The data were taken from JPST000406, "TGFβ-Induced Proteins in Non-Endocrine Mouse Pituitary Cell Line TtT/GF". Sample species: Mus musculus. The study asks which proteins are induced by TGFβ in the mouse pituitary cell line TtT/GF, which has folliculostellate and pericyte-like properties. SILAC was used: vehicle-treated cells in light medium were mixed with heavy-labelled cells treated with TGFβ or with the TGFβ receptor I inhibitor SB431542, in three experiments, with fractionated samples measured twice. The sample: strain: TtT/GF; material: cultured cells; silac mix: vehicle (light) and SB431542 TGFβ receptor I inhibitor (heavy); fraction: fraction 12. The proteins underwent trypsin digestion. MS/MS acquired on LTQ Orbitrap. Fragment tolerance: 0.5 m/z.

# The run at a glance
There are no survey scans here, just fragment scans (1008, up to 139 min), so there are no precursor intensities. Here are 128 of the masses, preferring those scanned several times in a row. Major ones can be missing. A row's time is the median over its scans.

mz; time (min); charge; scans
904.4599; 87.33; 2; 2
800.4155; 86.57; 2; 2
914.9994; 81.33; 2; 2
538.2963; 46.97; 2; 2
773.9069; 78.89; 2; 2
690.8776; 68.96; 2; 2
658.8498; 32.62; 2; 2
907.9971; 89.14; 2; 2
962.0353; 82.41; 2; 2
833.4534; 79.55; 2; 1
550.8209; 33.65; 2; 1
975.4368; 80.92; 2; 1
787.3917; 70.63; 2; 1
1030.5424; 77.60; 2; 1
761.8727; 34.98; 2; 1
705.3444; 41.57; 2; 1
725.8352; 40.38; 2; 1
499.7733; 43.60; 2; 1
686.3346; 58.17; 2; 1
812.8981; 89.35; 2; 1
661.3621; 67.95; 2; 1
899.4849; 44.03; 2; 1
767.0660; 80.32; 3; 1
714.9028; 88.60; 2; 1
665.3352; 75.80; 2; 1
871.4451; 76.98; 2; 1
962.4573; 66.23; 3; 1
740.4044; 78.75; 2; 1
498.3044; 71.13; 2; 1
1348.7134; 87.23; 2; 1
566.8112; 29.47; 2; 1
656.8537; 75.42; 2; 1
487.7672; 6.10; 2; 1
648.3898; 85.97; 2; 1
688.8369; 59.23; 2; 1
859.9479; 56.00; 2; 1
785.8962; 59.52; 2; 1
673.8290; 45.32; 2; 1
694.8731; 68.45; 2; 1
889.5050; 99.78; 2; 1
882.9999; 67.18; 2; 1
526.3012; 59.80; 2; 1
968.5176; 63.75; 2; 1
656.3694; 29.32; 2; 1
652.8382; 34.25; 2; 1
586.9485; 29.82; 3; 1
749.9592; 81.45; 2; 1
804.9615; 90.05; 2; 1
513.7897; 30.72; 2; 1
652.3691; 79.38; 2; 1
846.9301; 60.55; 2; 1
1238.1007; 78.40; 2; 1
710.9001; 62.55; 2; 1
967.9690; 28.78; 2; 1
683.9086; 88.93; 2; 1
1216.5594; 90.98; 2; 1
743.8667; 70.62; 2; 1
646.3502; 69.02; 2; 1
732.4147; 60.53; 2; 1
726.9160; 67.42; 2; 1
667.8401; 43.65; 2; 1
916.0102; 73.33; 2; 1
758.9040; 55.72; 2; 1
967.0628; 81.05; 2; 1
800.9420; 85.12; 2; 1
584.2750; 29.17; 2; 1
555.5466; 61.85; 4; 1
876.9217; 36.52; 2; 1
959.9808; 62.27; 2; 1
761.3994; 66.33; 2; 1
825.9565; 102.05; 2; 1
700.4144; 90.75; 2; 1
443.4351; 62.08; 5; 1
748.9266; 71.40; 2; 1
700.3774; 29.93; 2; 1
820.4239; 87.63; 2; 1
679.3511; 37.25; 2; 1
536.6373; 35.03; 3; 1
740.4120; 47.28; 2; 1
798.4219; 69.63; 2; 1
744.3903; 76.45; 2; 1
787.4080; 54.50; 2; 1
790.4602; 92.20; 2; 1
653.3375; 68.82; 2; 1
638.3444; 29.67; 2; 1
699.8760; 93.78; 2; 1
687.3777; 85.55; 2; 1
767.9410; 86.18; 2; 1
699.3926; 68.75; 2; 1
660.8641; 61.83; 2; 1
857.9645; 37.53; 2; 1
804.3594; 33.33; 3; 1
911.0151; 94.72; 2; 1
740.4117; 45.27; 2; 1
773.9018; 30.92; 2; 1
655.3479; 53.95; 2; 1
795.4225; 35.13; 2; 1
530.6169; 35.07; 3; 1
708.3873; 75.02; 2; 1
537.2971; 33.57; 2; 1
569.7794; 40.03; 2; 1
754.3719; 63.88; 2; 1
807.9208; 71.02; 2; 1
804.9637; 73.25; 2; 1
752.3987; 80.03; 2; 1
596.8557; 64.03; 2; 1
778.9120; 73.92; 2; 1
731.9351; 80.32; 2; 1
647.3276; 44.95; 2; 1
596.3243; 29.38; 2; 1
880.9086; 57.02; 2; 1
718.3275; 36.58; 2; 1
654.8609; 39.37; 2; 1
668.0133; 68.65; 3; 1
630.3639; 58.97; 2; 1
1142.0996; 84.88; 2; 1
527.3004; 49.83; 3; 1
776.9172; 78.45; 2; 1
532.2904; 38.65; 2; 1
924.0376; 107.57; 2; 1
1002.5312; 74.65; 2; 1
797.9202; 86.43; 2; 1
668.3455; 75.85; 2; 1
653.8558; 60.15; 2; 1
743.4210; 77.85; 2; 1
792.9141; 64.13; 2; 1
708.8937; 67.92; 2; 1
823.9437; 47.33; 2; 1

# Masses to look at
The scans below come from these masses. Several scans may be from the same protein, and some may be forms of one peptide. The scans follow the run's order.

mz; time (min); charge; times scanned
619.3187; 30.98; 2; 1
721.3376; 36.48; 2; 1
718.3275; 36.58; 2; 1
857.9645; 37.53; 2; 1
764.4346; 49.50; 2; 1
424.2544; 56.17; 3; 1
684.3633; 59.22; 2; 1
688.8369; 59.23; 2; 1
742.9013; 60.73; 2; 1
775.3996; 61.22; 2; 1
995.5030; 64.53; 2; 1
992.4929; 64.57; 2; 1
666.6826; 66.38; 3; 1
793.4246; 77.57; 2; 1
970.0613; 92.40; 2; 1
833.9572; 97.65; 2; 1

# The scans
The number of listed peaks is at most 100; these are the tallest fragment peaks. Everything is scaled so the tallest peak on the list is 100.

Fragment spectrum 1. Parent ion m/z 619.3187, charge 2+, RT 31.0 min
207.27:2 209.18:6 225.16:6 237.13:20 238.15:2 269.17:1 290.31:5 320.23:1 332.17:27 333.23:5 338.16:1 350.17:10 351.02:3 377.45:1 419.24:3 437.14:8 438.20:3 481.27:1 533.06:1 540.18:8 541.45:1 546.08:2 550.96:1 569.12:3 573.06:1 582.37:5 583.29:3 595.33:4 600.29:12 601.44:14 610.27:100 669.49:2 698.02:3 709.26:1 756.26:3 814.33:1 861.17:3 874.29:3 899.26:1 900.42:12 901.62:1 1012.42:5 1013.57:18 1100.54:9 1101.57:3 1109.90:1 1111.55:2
Interpretation: HSLGSSEYPVR(+6)
Certainty: 99%
Close rivals: n/a
From: Galactokinase (Galk1, Q9R0N0)
Peaks accounted for: b2 at 225.16; y4 at 540.18; b6 at 569.12; prec-H2O^2+ at 610.27; y6 at 756.26; b8 at 861.17; y8 at 900.42; y9 at 1013.57; y10 at 1100.54; y10 13C at 1101.57

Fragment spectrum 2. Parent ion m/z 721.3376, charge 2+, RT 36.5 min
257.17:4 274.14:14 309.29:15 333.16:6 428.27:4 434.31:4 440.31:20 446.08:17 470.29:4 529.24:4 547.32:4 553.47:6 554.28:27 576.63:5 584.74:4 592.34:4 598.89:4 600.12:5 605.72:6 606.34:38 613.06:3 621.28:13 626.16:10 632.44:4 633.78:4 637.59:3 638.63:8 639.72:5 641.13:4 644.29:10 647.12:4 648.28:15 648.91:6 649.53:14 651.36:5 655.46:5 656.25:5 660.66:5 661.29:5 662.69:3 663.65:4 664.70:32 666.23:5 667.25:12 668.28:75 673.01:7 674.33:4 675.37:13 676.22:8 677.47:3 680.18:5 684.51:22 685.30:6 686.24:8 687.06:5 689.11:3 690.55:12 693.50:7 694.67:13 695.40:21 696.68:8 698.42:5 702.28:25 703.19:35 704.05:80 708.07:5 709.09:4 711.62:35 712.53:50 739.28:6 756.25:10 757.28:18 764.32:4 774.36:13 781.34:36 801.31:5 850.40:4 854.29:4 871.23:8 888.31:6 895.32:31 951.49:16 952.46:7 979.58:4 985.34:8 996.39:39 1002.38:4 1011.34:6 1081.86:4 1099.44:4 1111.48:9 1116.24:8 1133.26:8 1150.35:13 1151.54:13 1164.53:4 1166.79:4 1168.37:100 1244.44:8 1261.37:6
Interpretation: LC(cam)GDTNLNNMQR(+6)
Certainty: 99%
Close rivals: n/a
From: Importin-5 (Ipo5, Q8BKC5)
Peaks accounted for: b2 at 274.14; y2 at 309.29; y3 at 440.31; b4 at 446.08; b5-H2O at 529.24; y4 at 554.28; b6-NH3 at 644.29; b6 at 661.29; y11^2+ at 664.70; y5 at 668.28; prec-H2O^2+ at 712.53; b7-H2O at 756.25; b7-NH3 at 757.28; y6-NH3 at 764.32; b7 at 774.36; y6 at 781.34; b8-NH3 at 871.23; b8 at 888.31; y7 at 895.32; b9-NH3 at 985.34; y8 at 996.39; b9 at 1002.38; y9 at 1111.48; y10 at 1168.37; b11-NH3 at 1244.44; b11 at 1261.37

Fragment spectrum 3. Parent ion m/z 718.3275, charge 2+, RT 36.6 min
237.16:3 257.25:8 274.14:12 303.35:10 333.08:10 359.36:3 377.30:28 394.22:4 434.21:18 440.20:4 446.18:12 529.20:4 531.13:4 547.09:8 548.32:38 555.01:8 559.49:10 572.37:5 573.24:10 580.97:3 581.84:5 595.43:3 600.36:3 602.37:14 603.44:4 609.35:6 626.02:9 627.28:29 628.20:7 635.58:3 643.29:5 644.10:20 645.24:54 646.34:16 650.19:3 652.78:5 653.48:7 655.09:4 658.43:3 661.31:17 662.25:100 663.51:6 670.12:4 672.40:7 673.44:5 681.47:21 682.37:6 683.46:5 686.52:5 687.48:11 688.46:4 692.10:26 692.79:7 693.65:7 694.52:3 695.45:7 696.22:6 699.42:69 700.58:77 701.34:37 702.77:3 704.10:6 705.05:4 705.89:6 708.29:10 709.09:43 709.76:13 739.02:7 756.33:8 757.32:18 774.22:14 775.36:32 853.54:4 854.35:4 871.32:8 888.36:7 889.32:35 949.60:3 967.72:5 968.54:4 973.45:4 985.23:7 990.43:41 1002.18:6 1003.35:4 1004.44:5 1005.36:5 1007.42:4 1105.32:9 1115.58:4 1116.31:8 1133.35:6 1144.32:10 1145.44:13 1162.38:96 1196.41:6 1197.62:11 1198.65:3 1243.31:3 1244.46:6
Compared with scan 2, this peptide measures about 6.02 Da lighter. Shared peaks include scan 2's b2, b4, b6, b7 and b8. Shifted by that mass: that scan's y3 to 434.21, y4 to 548.32, y5 to 662.25, y6 to 775.36, y7 to 889.32.
Interpretation: LC(cam)GDTNLNNMQR
Certainty: 99%
Close rivals: n/a
From: Importin-5 (Ipo5, Q8BKC5)
Peaks accounted for: b2 at 274.14; y2 or a3 at 303.35; y3 at 434.21; b4 at 446.18; b5-H2O at 529.20; b5 at 547.09; y4 at 548.32; b6-H2O at 643.29; b6-NH3 or y5-H2O at 644.10; y5-NH3 at 645.24; y5-NH3 13C at 646.34; b6 at 661.31; y5 at 662.25; prec-H2O^2+ at 709.09; b7-H2O at 756.33; b7-NH3 at 757.32; b7 at 774.22; y6 at 775.36; b8 at 888.36; y7 at 889.32; y8-NH3 at 973.45; y8 at 990.43; y9 at 1105.32; b10 at 1133.35; y10-NH3 at 1145.44; y10 at 1162.38; b11-NH3 at 1244.46

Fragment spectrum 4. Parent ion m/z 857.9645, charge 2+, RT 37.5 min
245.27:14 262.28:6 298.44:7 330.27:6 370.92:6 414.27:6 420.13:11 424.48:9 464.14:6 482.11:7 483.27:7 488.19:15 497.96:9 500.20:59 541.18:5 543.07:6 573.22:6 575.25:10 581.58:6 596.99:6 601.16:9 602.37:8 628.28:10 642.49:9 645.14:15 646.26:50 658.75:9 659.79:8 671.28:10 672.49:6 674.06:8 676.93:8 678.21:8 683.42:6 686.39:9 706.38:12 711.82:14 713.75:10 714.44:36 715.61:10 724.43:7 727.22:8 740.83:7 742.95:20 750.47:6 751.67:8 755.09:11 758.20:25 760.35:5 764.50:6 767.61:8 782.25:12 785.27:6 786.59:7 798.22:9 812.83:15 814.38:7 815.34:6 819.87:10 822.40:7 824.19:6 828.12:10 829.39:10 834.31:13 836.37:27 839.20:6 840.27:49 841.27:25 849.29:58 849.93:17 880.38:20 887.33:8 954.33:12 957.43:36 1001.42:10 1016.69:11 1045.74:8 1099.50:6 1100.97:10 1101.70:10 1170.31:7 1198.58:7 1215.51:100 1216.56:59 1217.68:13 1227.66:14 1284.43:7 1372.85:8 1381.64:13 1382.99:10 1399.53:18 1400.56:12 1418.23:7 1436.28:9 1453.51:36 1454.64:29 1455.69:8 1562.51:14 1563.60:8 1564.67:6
Interpretation: VR(+6)PEIINESGNPSYK(+6)
Certainty: 99%
Close rivals: n/a
From: Thioredoxin domain-containing protein 12 (Txndc12, Q9CQU0)
Peaks accounted for: b2 at 262.28; y4-H2O at 482.11; b4 at 488.19; y4 at 500.20; a5 at 573.22; b5 at 601.16; y6 at 671.28; a6 at 686.39; b6 at 714.44; b6 13C at 715.61; y13^2+ at 727.22; y7 at 758.20; y8 at 887.33; b8 at 957.43; y9 at 1001.42; b11-NH3 at 1198.58; b11 at 1215.51; b11 13C at 1216.56; y11 at 1227.66; b13-H2O at 1381.64; b13 at 1399.53; b13 13C at 1400.56; y13 at 1453.51; y13 13C at 1454.64; b14 at 1562.51; b14 13C at 1563.60

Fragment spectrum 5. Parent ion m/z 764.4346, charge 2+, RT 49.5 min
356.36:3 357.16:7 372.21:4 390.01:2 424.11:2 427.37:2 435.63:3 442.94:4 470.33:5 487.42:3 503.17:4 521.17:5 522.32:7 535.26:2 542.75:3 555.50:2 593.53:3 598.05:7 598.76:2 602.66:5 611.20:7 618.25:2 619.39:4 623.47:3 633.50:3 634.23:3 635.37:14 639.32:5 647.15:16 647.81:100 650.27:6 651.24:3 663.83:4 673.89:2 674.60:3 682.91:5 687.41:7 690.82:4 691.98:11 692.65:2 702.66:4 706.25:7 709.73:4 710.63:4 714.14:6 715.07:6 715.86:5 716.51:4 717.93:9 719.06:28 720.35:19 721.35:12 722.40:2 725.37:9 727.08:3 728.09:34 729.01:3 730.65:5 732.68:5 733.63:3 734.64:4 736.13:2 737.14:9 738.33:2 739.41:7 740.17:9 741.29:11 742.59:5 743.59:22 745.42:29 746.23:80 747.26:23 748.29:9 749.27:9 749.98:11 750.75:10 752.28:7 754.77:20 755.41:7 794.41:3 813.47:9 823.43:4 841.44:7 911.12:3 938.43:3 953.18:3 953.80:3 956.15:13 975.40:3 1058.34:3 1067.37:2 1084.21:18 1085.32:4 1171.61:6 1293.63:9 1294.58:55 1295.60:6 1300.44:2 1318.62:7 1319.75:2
Interpretation: VK(+6)PLQDQNELFGK(+6)
Certainty: 99%
Close rivals: n/a
From: Splicing factor 3A subunit 3 (Sf3a3, Q9D554)
Peaks accounted for: y11^2+ at 647.81; y8 at 956.15; b9 at 1058.34; y9 at 1084.21; y9 13C at 1085.32; y11 at 1294.58; y11 13C at 1295.60; b11-H2O at 1300.44; b11 at 1318.62; b11 13C at 1319.75

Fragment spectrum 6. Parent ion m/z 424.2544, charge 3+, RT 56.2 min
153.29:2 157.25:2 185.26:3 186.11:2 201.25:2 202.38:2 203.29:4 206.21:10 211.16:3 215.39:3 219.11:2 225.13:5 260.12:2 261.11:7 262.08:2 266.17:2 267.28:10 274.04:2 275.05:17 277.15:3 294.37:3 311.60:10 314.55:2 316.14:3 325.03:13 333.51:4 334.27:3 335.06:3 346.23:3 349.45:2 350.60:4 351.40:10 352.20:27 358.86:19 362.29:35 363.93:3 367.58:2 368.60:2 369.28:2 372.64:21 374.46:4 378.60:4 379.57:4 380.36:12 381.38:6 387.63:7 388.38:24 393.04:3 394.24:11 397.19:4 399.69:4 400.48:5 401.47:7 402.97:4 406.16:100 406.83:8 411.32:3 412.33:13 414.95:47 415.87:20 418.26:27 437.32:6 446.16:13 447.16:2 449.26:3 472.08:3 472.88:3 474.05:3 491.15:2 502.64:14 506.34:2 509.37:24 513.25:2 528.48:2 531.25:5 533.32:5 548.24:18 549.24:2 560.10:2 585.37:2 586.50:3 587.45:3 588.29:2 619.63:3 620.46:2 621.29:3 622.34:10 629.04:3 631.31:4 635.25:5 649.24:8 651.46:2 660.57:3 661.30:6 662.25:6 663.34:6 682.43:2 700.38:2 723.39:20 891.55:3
Interpretation: HLTPVTLELGGK(+6)
Certainty: 99%
Close rivals: n/a
From: Aldehyde dehydrogenase, dimeric NADP-preferring (Aldh3a1, P47739) (or a close relative)
Peaks accounted for: y3 at 267.28; y6^2+ at 311.60; b6^2+ at 325.03; b3 at 352.20; y7^2+ at 362.29; b7-H2O^2+ at 372.64; y4 at 380.36; prec-H2O^3+ at 418.26; b8^2+ at 446.16; b4 at 449.26; y5 at 509.37; b5 at 548.24; b5 13C at 549.24; y6 at 622.34; b6 at 649.24; y7 at 723.39; b8 at 891.55

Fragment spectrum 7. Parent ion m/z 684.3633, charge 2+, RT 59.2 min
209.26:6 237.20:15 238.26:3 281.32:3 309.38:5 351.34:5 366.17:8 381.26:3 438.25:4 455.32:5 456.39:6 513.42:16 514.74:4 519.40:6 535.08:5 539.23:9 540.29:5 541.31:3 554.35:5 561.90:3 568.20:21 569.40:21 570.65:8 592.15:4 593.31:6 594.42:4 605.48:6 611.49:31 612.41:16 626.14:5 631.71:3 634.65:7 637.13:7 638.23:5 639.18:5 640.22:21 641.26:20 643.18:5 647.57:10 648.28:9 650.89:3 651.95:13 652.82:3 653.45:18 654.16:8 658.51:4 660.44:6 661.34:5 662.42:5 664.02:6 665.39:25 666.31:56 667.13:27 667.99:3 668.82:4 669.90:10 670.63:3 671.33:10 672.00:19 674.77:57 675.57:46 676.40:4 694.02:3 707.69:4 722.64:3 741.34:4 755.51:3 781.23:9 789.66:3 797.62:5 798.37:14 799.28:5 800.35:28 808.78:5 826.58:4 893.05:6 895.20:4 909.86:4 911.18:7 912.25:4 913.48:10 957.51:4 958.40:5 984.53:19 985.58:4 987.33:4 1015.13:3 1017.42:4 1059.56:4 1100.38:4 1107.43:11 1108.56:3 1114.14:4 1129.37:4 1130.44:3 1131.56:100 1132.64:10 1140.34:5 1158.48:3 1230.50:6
Interpretation: HVFAIFNTEQR(+6)
Certainty: 50%
Close rivals: HVFALFNTEQR(+6) (50%)
Mass alone cannot separate the I and L versions.
From: Dynamin-2 (Dnm2, P39054) (or a close relative)
Peaks accounted for under the best match: b2 at 237.20; b3-H2O at 366.17; y3 at 438.25; b4 at 455.32; y4 at 539.23; b5 at 568.20; y5 at 653.45; y6 at 800.35; y7 at 913.48; y8 at 984.53; y8 13C at 985.58; b9 at 1059.56; y9 at 1131.56; y9 13C at 1132.64

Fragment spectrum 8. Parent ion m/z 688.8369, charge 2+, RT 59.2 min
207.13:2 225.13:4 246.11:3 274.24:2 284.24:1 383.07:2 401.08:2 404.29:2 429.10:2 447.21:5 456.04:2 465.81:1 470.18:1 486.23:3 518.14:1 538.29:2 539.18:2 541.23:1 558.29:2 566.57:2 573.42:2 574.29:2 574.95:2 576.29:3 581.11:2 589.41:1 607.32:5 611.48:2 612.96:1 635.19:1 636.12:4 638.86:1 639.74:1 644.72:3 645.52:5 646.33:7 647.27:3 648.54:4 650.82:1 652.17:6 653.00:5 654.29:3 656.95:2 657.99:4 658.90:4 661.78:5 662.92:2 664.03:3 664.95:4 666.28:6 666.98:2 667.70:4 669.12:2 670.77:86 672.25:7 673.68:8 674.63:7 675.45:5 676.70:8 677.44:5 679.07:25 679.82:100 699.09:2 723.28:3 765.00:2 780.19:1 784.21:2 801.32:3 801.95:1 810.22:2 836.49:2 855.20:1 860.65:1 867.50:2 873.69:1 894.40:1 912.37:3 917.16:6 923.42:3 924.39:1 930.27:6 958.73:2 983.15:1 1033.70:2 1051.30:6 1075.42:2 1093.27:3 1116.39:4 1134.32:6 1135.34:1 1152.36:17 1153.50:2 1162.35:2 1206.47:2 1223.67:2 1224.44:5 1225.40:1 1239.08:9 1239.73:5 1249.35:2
Interpretation: HSTQSLFEYMK(+6)
Certainty: 99%
Close rivals: n/a
From: Tubulin-specific chaperone D (Tbcd, Q8BYA0)
Peaks accounted for: b2 at 225.13; y3 at 447.21; y4 at 576.29; b6-H2O at 636.12; b6 at 654.29; prec-H2O^2+ at 679.82; y5 at 723.28; b7 at 801.32; b8-H2O at 912.37; y7 at 923.42; y7 13C at 924.39; b8 at 930.27; y8 at 1051.30; b9 at 1093.27; y9 at 1152.36; y9 13C at 1153.50; b10-H2O at 1206.47; b10 at 1224.44; b10 13C at 1225.40

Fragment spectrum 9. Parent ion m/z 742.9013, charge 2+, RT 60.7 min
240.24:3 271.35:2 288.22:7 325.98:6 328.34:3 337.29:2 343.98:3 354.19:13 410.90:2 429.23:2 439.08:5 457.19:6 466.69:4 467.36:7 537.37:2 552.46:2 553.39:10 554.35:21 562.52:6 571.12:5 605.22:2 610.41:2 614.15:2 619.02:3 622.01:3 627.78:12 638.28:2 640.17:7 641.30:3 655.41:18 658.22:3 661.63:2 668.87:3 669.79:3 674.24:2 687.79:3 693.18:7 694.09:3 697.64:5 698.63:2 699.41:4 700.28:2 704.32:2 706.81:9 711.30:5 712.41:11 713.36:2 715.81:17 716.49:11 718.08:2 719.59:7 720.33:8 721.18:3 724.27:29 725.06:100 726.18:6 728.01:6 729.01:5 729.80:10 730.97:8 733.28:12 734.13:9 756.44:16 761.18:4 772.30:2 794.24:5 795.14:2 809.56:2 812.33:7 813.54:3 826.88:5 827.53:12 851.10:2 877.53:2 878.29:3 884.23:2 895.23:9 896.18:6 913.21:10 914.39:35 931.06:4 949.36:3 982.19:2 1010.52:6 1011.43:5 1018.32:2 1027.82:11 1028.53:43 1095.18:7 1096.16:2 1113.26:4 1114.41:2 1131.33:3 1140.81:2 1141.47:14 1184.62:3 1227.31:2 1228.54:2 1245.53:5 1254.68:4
Interpretation: ETLLNSATTSLNSK(+6)
Certainty: 99%
Close rivals: n/a
From: T-complex protein 1 subunit delta (Cct4, P80315)
Peaks accounted for: y2 at 240.24; y3-NH3 at 337.29; y3 at 354.19; a4 at 429.23; b4 at 457.19; y4 at 467.36; y5-NH3 at 537.37; b5-H2O at 553.39; y5 at 554.35; y12^2+ at 627.78; y6 at 655.41; b7-H2O at 711.30; b7-NH3 at 712.41; b7-NH3 13C at 713.36; y7 at 756.44; b8-H2O at 812.33; y8 at 827.53; y9 at 914.39; y10-H2O at 1010.52; y10 at 1028.53; y12 at 1254.68

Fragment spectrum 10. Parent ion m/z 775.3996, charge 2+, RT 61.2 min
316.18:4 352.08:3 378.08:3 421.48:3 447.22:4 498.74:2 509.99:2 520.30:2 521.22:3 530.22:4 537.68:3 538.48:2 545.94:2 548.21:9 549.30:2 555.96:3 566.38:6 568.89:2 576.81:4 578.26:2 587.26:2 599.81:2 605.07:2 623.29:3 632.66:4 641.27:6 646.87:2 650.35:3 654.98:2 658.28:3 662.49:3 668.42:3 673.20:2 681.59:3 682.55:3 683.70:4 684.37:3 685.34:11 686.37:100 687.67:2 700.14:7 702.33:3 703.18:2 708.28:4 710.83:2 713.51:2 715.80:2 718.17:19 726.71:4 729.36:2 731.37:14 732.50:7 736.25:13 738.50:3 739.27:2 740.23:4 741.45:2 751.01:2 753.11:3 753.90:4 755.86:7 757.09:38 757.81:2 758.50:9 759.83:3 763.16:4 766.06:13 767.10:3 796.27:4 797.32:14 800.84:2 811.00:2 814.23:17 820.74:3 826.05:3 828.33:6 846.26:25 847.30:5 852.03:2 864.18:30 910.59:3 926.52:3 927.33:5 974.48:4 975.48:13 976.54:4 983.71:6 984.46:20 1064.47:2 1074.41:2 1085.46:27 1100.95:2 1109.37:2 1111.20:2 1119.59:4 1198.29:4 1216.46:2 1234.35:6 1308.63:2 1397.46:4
Interpretation: SYTITGLQPGTDYK(+6)
Certainty: 99%
Close rivals: n/a
From: Fibronectin (Fn1, P11276)
Peaks accounted for: y2 at 316.18; b3 at 352.08; b4-H2O at 447.22; b5-H2O at 548.21; b5-H2O 13C at 549.30; b6-H2O at 605.07; b6 at 623.29; y6 at 686.37; b7-H2O at 718.17; b7 at 736.25; prec-H2O^2+ at 766.06; y7-H2O at 796.27; y7-NH3 at 797.32; y7 at 814.23; b8-H2O at 846.26; b8 at 864.18; y8 at 927.33; y9 at 984.46; y10 at 1085.46; b11 at 1119.59; b12-H2O at 1216.46; b12 at 1234.35; b13 at 1397.46

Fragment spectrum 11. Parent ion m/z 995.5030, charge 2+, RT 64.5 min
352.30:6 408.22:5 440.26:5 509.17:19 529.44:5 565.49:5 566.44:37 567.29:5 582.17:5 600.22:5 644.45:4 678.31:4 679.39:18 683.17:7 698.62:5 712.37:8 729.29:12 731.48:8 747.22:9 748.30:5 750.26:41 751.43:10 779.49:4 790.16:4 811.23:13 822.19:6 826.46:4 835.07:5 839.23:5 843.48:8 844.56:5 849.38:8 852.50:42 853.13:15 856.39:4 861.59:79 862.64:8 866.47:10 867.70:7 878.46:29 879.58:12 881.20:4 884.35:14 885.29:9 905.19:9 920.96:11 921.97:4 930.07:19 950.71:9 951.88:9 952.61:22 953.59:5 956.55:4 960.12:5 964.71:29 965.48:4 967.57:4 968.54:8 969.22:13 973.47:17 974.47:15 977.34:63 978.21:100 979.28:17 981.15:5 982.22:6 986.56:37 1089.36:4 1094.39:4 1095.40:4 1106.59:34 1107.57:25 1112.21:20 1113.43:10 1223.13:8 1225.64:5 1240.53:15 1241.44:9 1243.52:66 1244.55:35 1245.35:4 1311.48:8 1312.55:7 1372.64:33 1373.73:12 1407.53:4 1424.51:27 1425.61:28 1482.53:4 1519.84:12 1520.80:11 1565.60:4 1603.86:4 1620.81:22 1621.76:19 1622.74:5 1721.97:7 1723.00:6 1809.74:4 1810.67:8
Interpretation: MHTTFEHDIQALGTQVR(+6)
Certainty: 99%
Close rivals: n/a
From: Spectrin beta chain, non-erythrocytic 1 (Sptbn1, Q62261)
Peaks accounted for: y3 at 408.22; y4 at 509.17; y5 at 566.44; y5 13C at 567.29; b5-H2O at 600.22; y6 at 679.39; b6-H2O at 729.29; b6 at 747.22; b6 13C at 748.30; y7 at 750.26; y7 13C at 751.43; y14^2+ at 811.23; y15-H2O^2+ at 852.50; a7 at 856.39; y15^2+ at 861.59; b7-H2O at 866.47; y8 at 878.46; y8 13C at 879.58; b7 at 884.35; b7 13C at 885.29; y16-H2O^2+ at 920.96; y16^2+ at 930.07; y9-H2O at 973.47; prec-H2O^2+ at 986.56; b9-H2O at 1094.39; y10 at 1106.59; y10 13C at 1107.57; b9 at 1112.21; y11-H2O at 1225.64; b10 at 1240.53; b10 13C at 1241.44; y11 at 1243.52; y11 13C at 1244.55; b11 at 1311.48; b11 13C at 1312.55; y12 at 1372.64; y12 13C at 1373.73; b12-NH3 at 1407.53; b12 at 1424.51; b12 13C at 1425.61; y13 at 1519.84; y13 13C at 1520.80; b14-NH3 at 1565.60; y14-NH3 at 1603.86; y14 at 1620.81; y14 13C at 1621.76; y15 at 1721.97; y15 13C at 1723.00; b16 at 1809.74

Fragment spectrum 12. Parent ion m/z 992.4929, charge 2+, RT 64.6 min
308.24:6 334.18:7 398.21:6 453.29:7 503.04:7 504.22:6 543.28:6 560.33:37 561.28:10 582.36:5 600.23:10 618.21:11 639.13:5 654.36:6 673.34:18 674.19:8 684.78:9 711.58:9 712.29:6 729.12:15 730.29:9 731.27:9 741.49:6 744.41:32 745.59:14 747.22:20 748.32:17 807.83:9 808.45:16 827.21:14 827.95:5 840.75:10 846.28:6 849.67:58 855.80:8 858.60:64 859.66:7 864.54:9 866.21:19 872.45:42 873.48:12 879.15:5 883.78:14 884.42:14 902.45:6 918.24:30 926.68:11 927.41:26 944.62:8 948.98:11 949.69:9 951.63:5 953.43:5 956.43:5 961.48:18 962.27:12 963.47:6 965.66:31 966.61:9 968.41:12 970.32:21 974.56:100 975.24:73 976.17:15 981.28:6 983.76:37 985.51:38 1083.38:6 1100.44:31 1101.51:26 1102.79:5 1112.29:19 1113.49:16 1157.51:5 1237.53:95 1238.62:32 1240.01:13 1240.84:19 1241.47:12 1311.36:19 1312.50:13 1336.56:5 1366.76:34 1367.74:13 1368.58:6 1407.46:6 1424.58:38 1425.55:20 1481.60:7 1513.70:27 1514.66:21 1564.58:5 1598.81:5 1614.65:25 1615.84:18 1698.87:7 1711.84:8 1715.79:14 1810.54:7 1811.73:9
Compared with scan 11, this peptide measures about 6.02 Da lighter. Recurring here: scan 11's b6, b7, b9, b11 and b12. Shifted by that mass: that scan's y5 to 560.33, y6 to 673.34, y7 to 744.41, y8 to 872.45, y10 to 1100.44.
Interpretation: MHTTFEHDIQALGTQVR
Certainty: 99%
Close rivals: n/a
From: Spectrin beta chain, non-erythrocytic 1 (Sptbn1, Q62261)
Peaks accounted for: y5-NH3 at 543.28; y5 at 560.33; y5 13C at 561.28; b5-H2O at 600.23; b5 at 618.21; y6 at 673.34; y6 13C at 674.19; y7 at 744.41; y7 13C at 745.59; b6 at 747.22; y14^2+ at 807.83; b15^2+ at 855.80; y15^2+ at 858.60; b7-H2O at 866.21; y8 at 872.45; y8 13C at 873.48; b7 at 884.42; y16^2+ at 927.41; b8-H2O at 981.28; prec-H2O^2+ at 983.76; y9 at 985.51; y10 at 1100.44; y10 13C at 1101.51; b9 at 1112.29; b9 13C at 1113.49; y11 at 1237.53; y11 13C at 1238.62; b11 at 1311.36; b11 13C at 1312.50; y12 at 1366.76; y12 13C at 1367.74; b12-NH3 at 1407.46; b12 at 1424.58; b12 13C at 1425.55; b13 at 1481.60; y13 at 1513.70; y13 13C at 1514.66; b14-H2O at 1564.58; y14 at 1614.65; y14 13C at 1615.84; y15-NH3 at 1698.87; y15 at 1715.79

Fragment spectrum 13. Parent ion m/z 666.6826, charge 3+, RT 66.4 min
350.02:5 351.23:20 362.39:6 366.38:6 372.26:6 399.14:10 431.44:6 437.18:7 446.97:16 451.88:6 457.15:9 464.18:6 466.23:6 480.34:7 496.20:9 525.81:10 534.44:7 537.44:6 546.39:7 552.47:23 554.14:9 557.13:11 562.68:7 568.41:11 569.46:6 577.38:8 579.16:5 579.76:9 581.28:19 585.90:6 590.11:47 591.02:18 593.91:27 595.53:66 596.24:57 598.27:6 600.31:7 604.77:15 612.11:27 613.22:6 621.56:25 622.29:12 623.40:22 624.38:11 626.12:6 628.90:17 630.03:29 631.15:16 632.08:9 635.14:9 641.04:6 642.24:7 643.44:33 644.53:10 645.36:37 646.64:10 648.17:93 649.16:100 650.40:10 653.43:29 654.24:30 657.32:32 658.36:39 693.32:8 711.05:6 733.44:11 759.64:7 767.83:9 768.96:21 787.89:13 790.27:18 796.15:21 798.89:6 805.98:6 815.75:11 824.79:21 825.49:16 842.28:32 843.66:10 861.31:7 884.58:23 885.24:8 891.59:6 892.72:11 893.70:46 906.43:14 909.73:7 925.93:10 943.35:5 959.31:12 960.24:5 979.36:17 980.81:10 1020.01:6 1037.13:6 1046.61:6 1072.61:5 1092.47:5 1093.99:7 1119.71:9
Interpretation: NVHINDNVLHSAFEVGAR(+6)
Certainty: 99%
Close rivals: n/a
From: GDP-L-fucose synthase (Gfus, P23591)
Peaks accounted for: b3 at 351.23; b4 at 464.18; y5 at 537.44; y11^2+ at 596.24; b11^2+ at 622.29; y17^3+ at 628.90; y12^2+ at 653.43; b6 at 693.32; y13^2+ at 711.05; y14^2+ at 767.83; b14^2+ at 796.15; y15^2+ at 824.79; y8 at 842.28; b8 at 906.43; y9 at 979.36; y10 at 1092.47

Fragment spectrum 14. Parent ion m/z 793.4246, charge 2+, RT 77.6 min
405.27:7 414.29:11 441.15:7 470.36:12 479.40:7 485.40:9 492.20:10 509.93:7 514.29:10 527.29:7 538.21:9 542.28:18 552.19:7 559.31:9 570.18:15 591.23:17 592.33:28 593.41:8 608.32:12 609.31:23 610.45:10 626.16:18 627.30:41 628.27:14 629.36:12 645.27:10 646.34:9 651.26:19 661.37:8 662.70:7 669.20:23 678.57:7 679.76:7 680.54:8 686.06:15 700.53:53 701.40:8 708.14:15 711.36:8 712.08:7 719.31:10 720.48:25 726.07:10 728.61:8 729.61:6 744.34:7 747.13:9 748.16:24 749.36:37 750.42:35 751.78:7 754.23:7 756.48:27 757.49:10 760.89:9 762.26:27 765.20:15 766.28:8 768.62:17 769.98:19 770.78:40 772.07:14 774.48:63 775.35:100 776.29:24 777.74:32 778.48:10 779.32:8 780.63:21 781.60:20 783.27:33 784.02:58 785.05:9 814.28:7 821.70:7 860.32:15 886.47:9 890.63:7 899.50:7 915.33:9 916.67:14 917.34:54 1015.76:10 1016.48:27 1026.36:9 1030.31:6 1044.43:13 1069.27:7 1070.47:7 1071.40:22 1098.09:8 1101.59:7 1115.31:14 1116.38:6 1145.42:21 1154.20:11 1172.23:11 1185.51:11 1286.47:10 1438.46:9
Interpretation: LTLLEVGC(cam)GTGANFK(+6)
Certainty: 99%
Close rivals: n/a
From: Methyltransferase hypoxia inducible domain containing 1 (Methig1, Q76I26)
Peaks accounted for: y3 at 414.29; b4 at 441.15; y4 at 485.40; y5 at 542.28; b5-H2O at 552.19; b5 at 570.18; b6-H2O at 651.26; b6 at 669.20; y7 at 700.53; y7 13C at 701.40; prec-H2O^2+ at 784.02; y8 at 860.32; b8 at 886.47; y9-H2O at 899.50; y9 at 917.34; y10 at 1016.48; b10 at 1044.43; b11 at 1101.59; y11 at 1145.42; b13 at 1286.47

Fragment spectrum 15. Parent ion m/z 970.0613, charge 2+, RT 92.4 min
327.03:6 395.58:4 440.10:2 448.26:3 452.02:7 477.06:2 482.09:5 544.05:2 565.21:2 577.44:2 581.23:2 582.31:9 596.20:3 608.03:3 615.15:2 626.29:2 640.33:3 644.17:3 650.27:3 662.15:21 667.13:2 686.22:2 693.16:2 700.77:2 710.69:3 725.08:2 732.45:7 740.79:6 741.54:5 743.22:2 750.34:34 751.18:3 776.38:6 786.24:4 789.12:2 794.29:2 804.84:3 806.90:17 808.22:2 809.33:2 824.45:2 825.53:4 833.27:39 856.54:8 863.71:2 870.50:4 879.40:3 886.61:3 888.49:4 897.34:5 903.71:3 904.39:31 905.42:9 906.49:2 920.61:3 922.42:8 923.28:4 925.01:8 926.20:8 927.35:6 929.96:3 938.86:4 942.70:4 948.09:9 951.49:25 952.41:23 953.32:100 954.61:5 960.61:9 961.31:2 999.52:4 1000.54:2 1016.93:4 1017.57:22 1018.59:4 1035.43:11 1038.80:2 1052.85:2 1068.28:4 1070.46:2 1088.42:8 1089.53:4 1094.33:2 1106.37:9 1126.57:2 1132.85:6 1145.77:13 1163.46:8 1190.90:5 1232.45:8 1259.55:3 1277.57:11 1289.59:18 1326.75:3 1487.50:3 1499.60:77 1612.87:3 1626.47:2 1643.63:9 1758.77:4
Interpretation: INVLPLGSGAIAGNPLGVDR(+6)
Certainty: 99%
Close rivals: n/a
From: Argininosuccinate lyase (Asl, Q91YI0)
Peaks accounted for: b3 at 327.03; b4 at 440.10; y4 at 452.02; y5 at 565.21; y6-H2O at 644.17; b6 at 650.27; y6 at 662.15; y16^2+ at 750.34; b8 at 794.29; y17^2+ at 806.90; y8 at 833.27; y9 at 904.39; b10 at 922.42; b10 13C at 923.28; prec-H2O^2+ at 960.61; y10-H2O at 999.52; y10-H2O 13C at 1000.54; y10 or b11-H2O at 1017.57; b11 at 1035.43; y11-H2O at 1070.46; b12 at 1106.37; b13 at 1163.46; y13 at 1232.45; b14-H2O at 1259.55; b14 at 1277.57; y14 at 1289.59; y16 at 1499.60; y17 at 1612.87; b18 at 1643.63; b19 at 1758.77

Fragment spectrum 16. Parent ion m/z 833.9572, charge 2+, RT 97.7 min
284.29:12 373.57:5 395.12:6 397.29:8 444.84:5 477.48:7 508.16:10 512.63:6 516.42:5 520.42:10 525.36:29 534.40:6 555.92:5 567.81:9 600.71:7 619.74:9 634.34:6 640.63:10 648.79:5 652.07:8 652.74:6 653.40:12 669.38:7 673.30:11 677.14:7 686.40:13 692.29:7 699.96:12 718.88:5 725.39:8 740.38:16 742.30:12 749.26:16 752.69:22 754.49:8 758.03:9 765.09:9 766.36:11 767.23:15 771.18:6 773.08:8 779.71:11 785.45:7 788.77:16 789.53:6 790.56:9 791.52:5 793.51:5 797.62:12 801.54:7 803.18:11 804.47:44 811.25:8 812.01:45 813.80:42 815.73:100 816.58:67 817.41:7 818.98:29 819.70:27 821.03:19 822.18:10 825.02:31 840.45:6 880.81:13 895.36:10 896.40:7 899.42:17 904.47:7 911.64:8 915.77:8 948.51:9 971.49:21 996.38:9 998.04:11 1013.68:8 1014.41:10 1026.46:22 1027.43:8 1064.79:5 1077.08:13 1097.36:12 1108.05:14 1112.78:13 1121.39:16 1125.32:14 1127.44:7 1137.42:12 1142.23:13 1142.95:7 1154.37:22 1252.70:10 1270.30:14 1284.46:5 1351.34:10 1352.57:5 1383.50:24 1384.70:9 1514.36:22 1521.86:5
Interpretation: AVQTLQMELQQIMK(+6)
Certainty: 99%
Close rivals: n/a
From: Glutamine--fructose-6-phosphate aminotransferase [isomerizing] 1 (Gfpt1, P47856)
Peaks accounted for: y3 at 397.29; y4-NH3 at 508.16; y4 at 525.36; y10^2+ at 634.34; y5 at 653.40; y6-NH3 or y12^2+ at 749.26; y6 at 766.36; prec-H2O^2+ at 825.02; y7 at 895.36; y7 13C at 896.40; b9-H2O at 996.38; b9 at 1014.41; y8 at 1026.46; y8 13C at 1027.43; b10-NH3 at 1125.32; y9-NH3 at 1137.42; b10 at 1142.23; y9 at 1154.37; b11 at 1270.30; b12 at 1383.50; b12 13C at 1384.70

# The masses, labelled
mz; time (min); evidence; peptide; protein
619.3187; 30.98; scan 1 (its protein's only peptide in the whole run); HSLGSSEYPVR(+6); Galk1 (rests on one peptide)
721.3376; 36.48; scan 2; LC(cam)GDTNLNNMQR(+6); Ipo5
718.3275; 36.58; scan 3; LC(cam)GDTNLNNMQR; Ipo5
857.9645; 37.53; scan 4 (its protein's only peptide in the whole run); VR(+6)PEIINESGNPSYK(+6); Txndc12 (rests on one peptide)
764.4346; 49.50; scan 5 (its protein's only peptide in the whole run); VK(+6)PLQDQNELFGK(+6); Sf3a3 (rests on one peptide)
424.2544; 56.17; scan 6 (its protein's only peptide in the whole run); HLTPVTLELGGK(+6); Aldh3a1 (or a close relative) (rests on one peptide)
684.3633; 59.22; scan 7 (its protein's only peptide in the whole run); HVFAIFNTEQR(+6) (I or L uncertain); Dnm2 (or a close relative) (rests on one peptide)
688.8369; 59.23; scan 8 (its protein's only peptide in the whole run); HSTQSLFEYMK(+6); Tbcd (rests on one peptide)
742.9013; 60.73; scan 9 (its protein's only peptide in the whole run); ETLLNSATTSLNSK(+6); Cct4 (rests on one peptide)
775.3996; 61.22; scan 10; SYTITGLQPGTDYK(+6); Fn1
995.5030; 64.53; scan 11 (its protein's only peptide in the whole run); MHTTFEHDIQALGTQVR(+6); Sptbn1 (rests on one peptide)
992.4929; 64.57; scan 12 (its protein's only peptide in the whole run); MHTTFEHDIQALGTQVR; Sptbn1 (rests on one peptide)
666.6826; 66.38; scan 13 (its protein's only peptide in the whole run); NVHINDNVLHSAFEVGAR(+6); Gfus (rests on one peptide)
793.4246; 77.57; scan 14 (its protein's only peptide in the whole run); LTLLEVGC(cam)GTGANFK(+6); Methig1 (rests on one peptide)
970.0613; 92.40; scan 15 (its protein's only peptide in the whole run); INVLPLGSGAIAGNPLGVDR(+6); Asl (rests on one peptide)
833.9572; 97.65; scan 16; AVQTLQMELQQIMK(+6); Gfpt1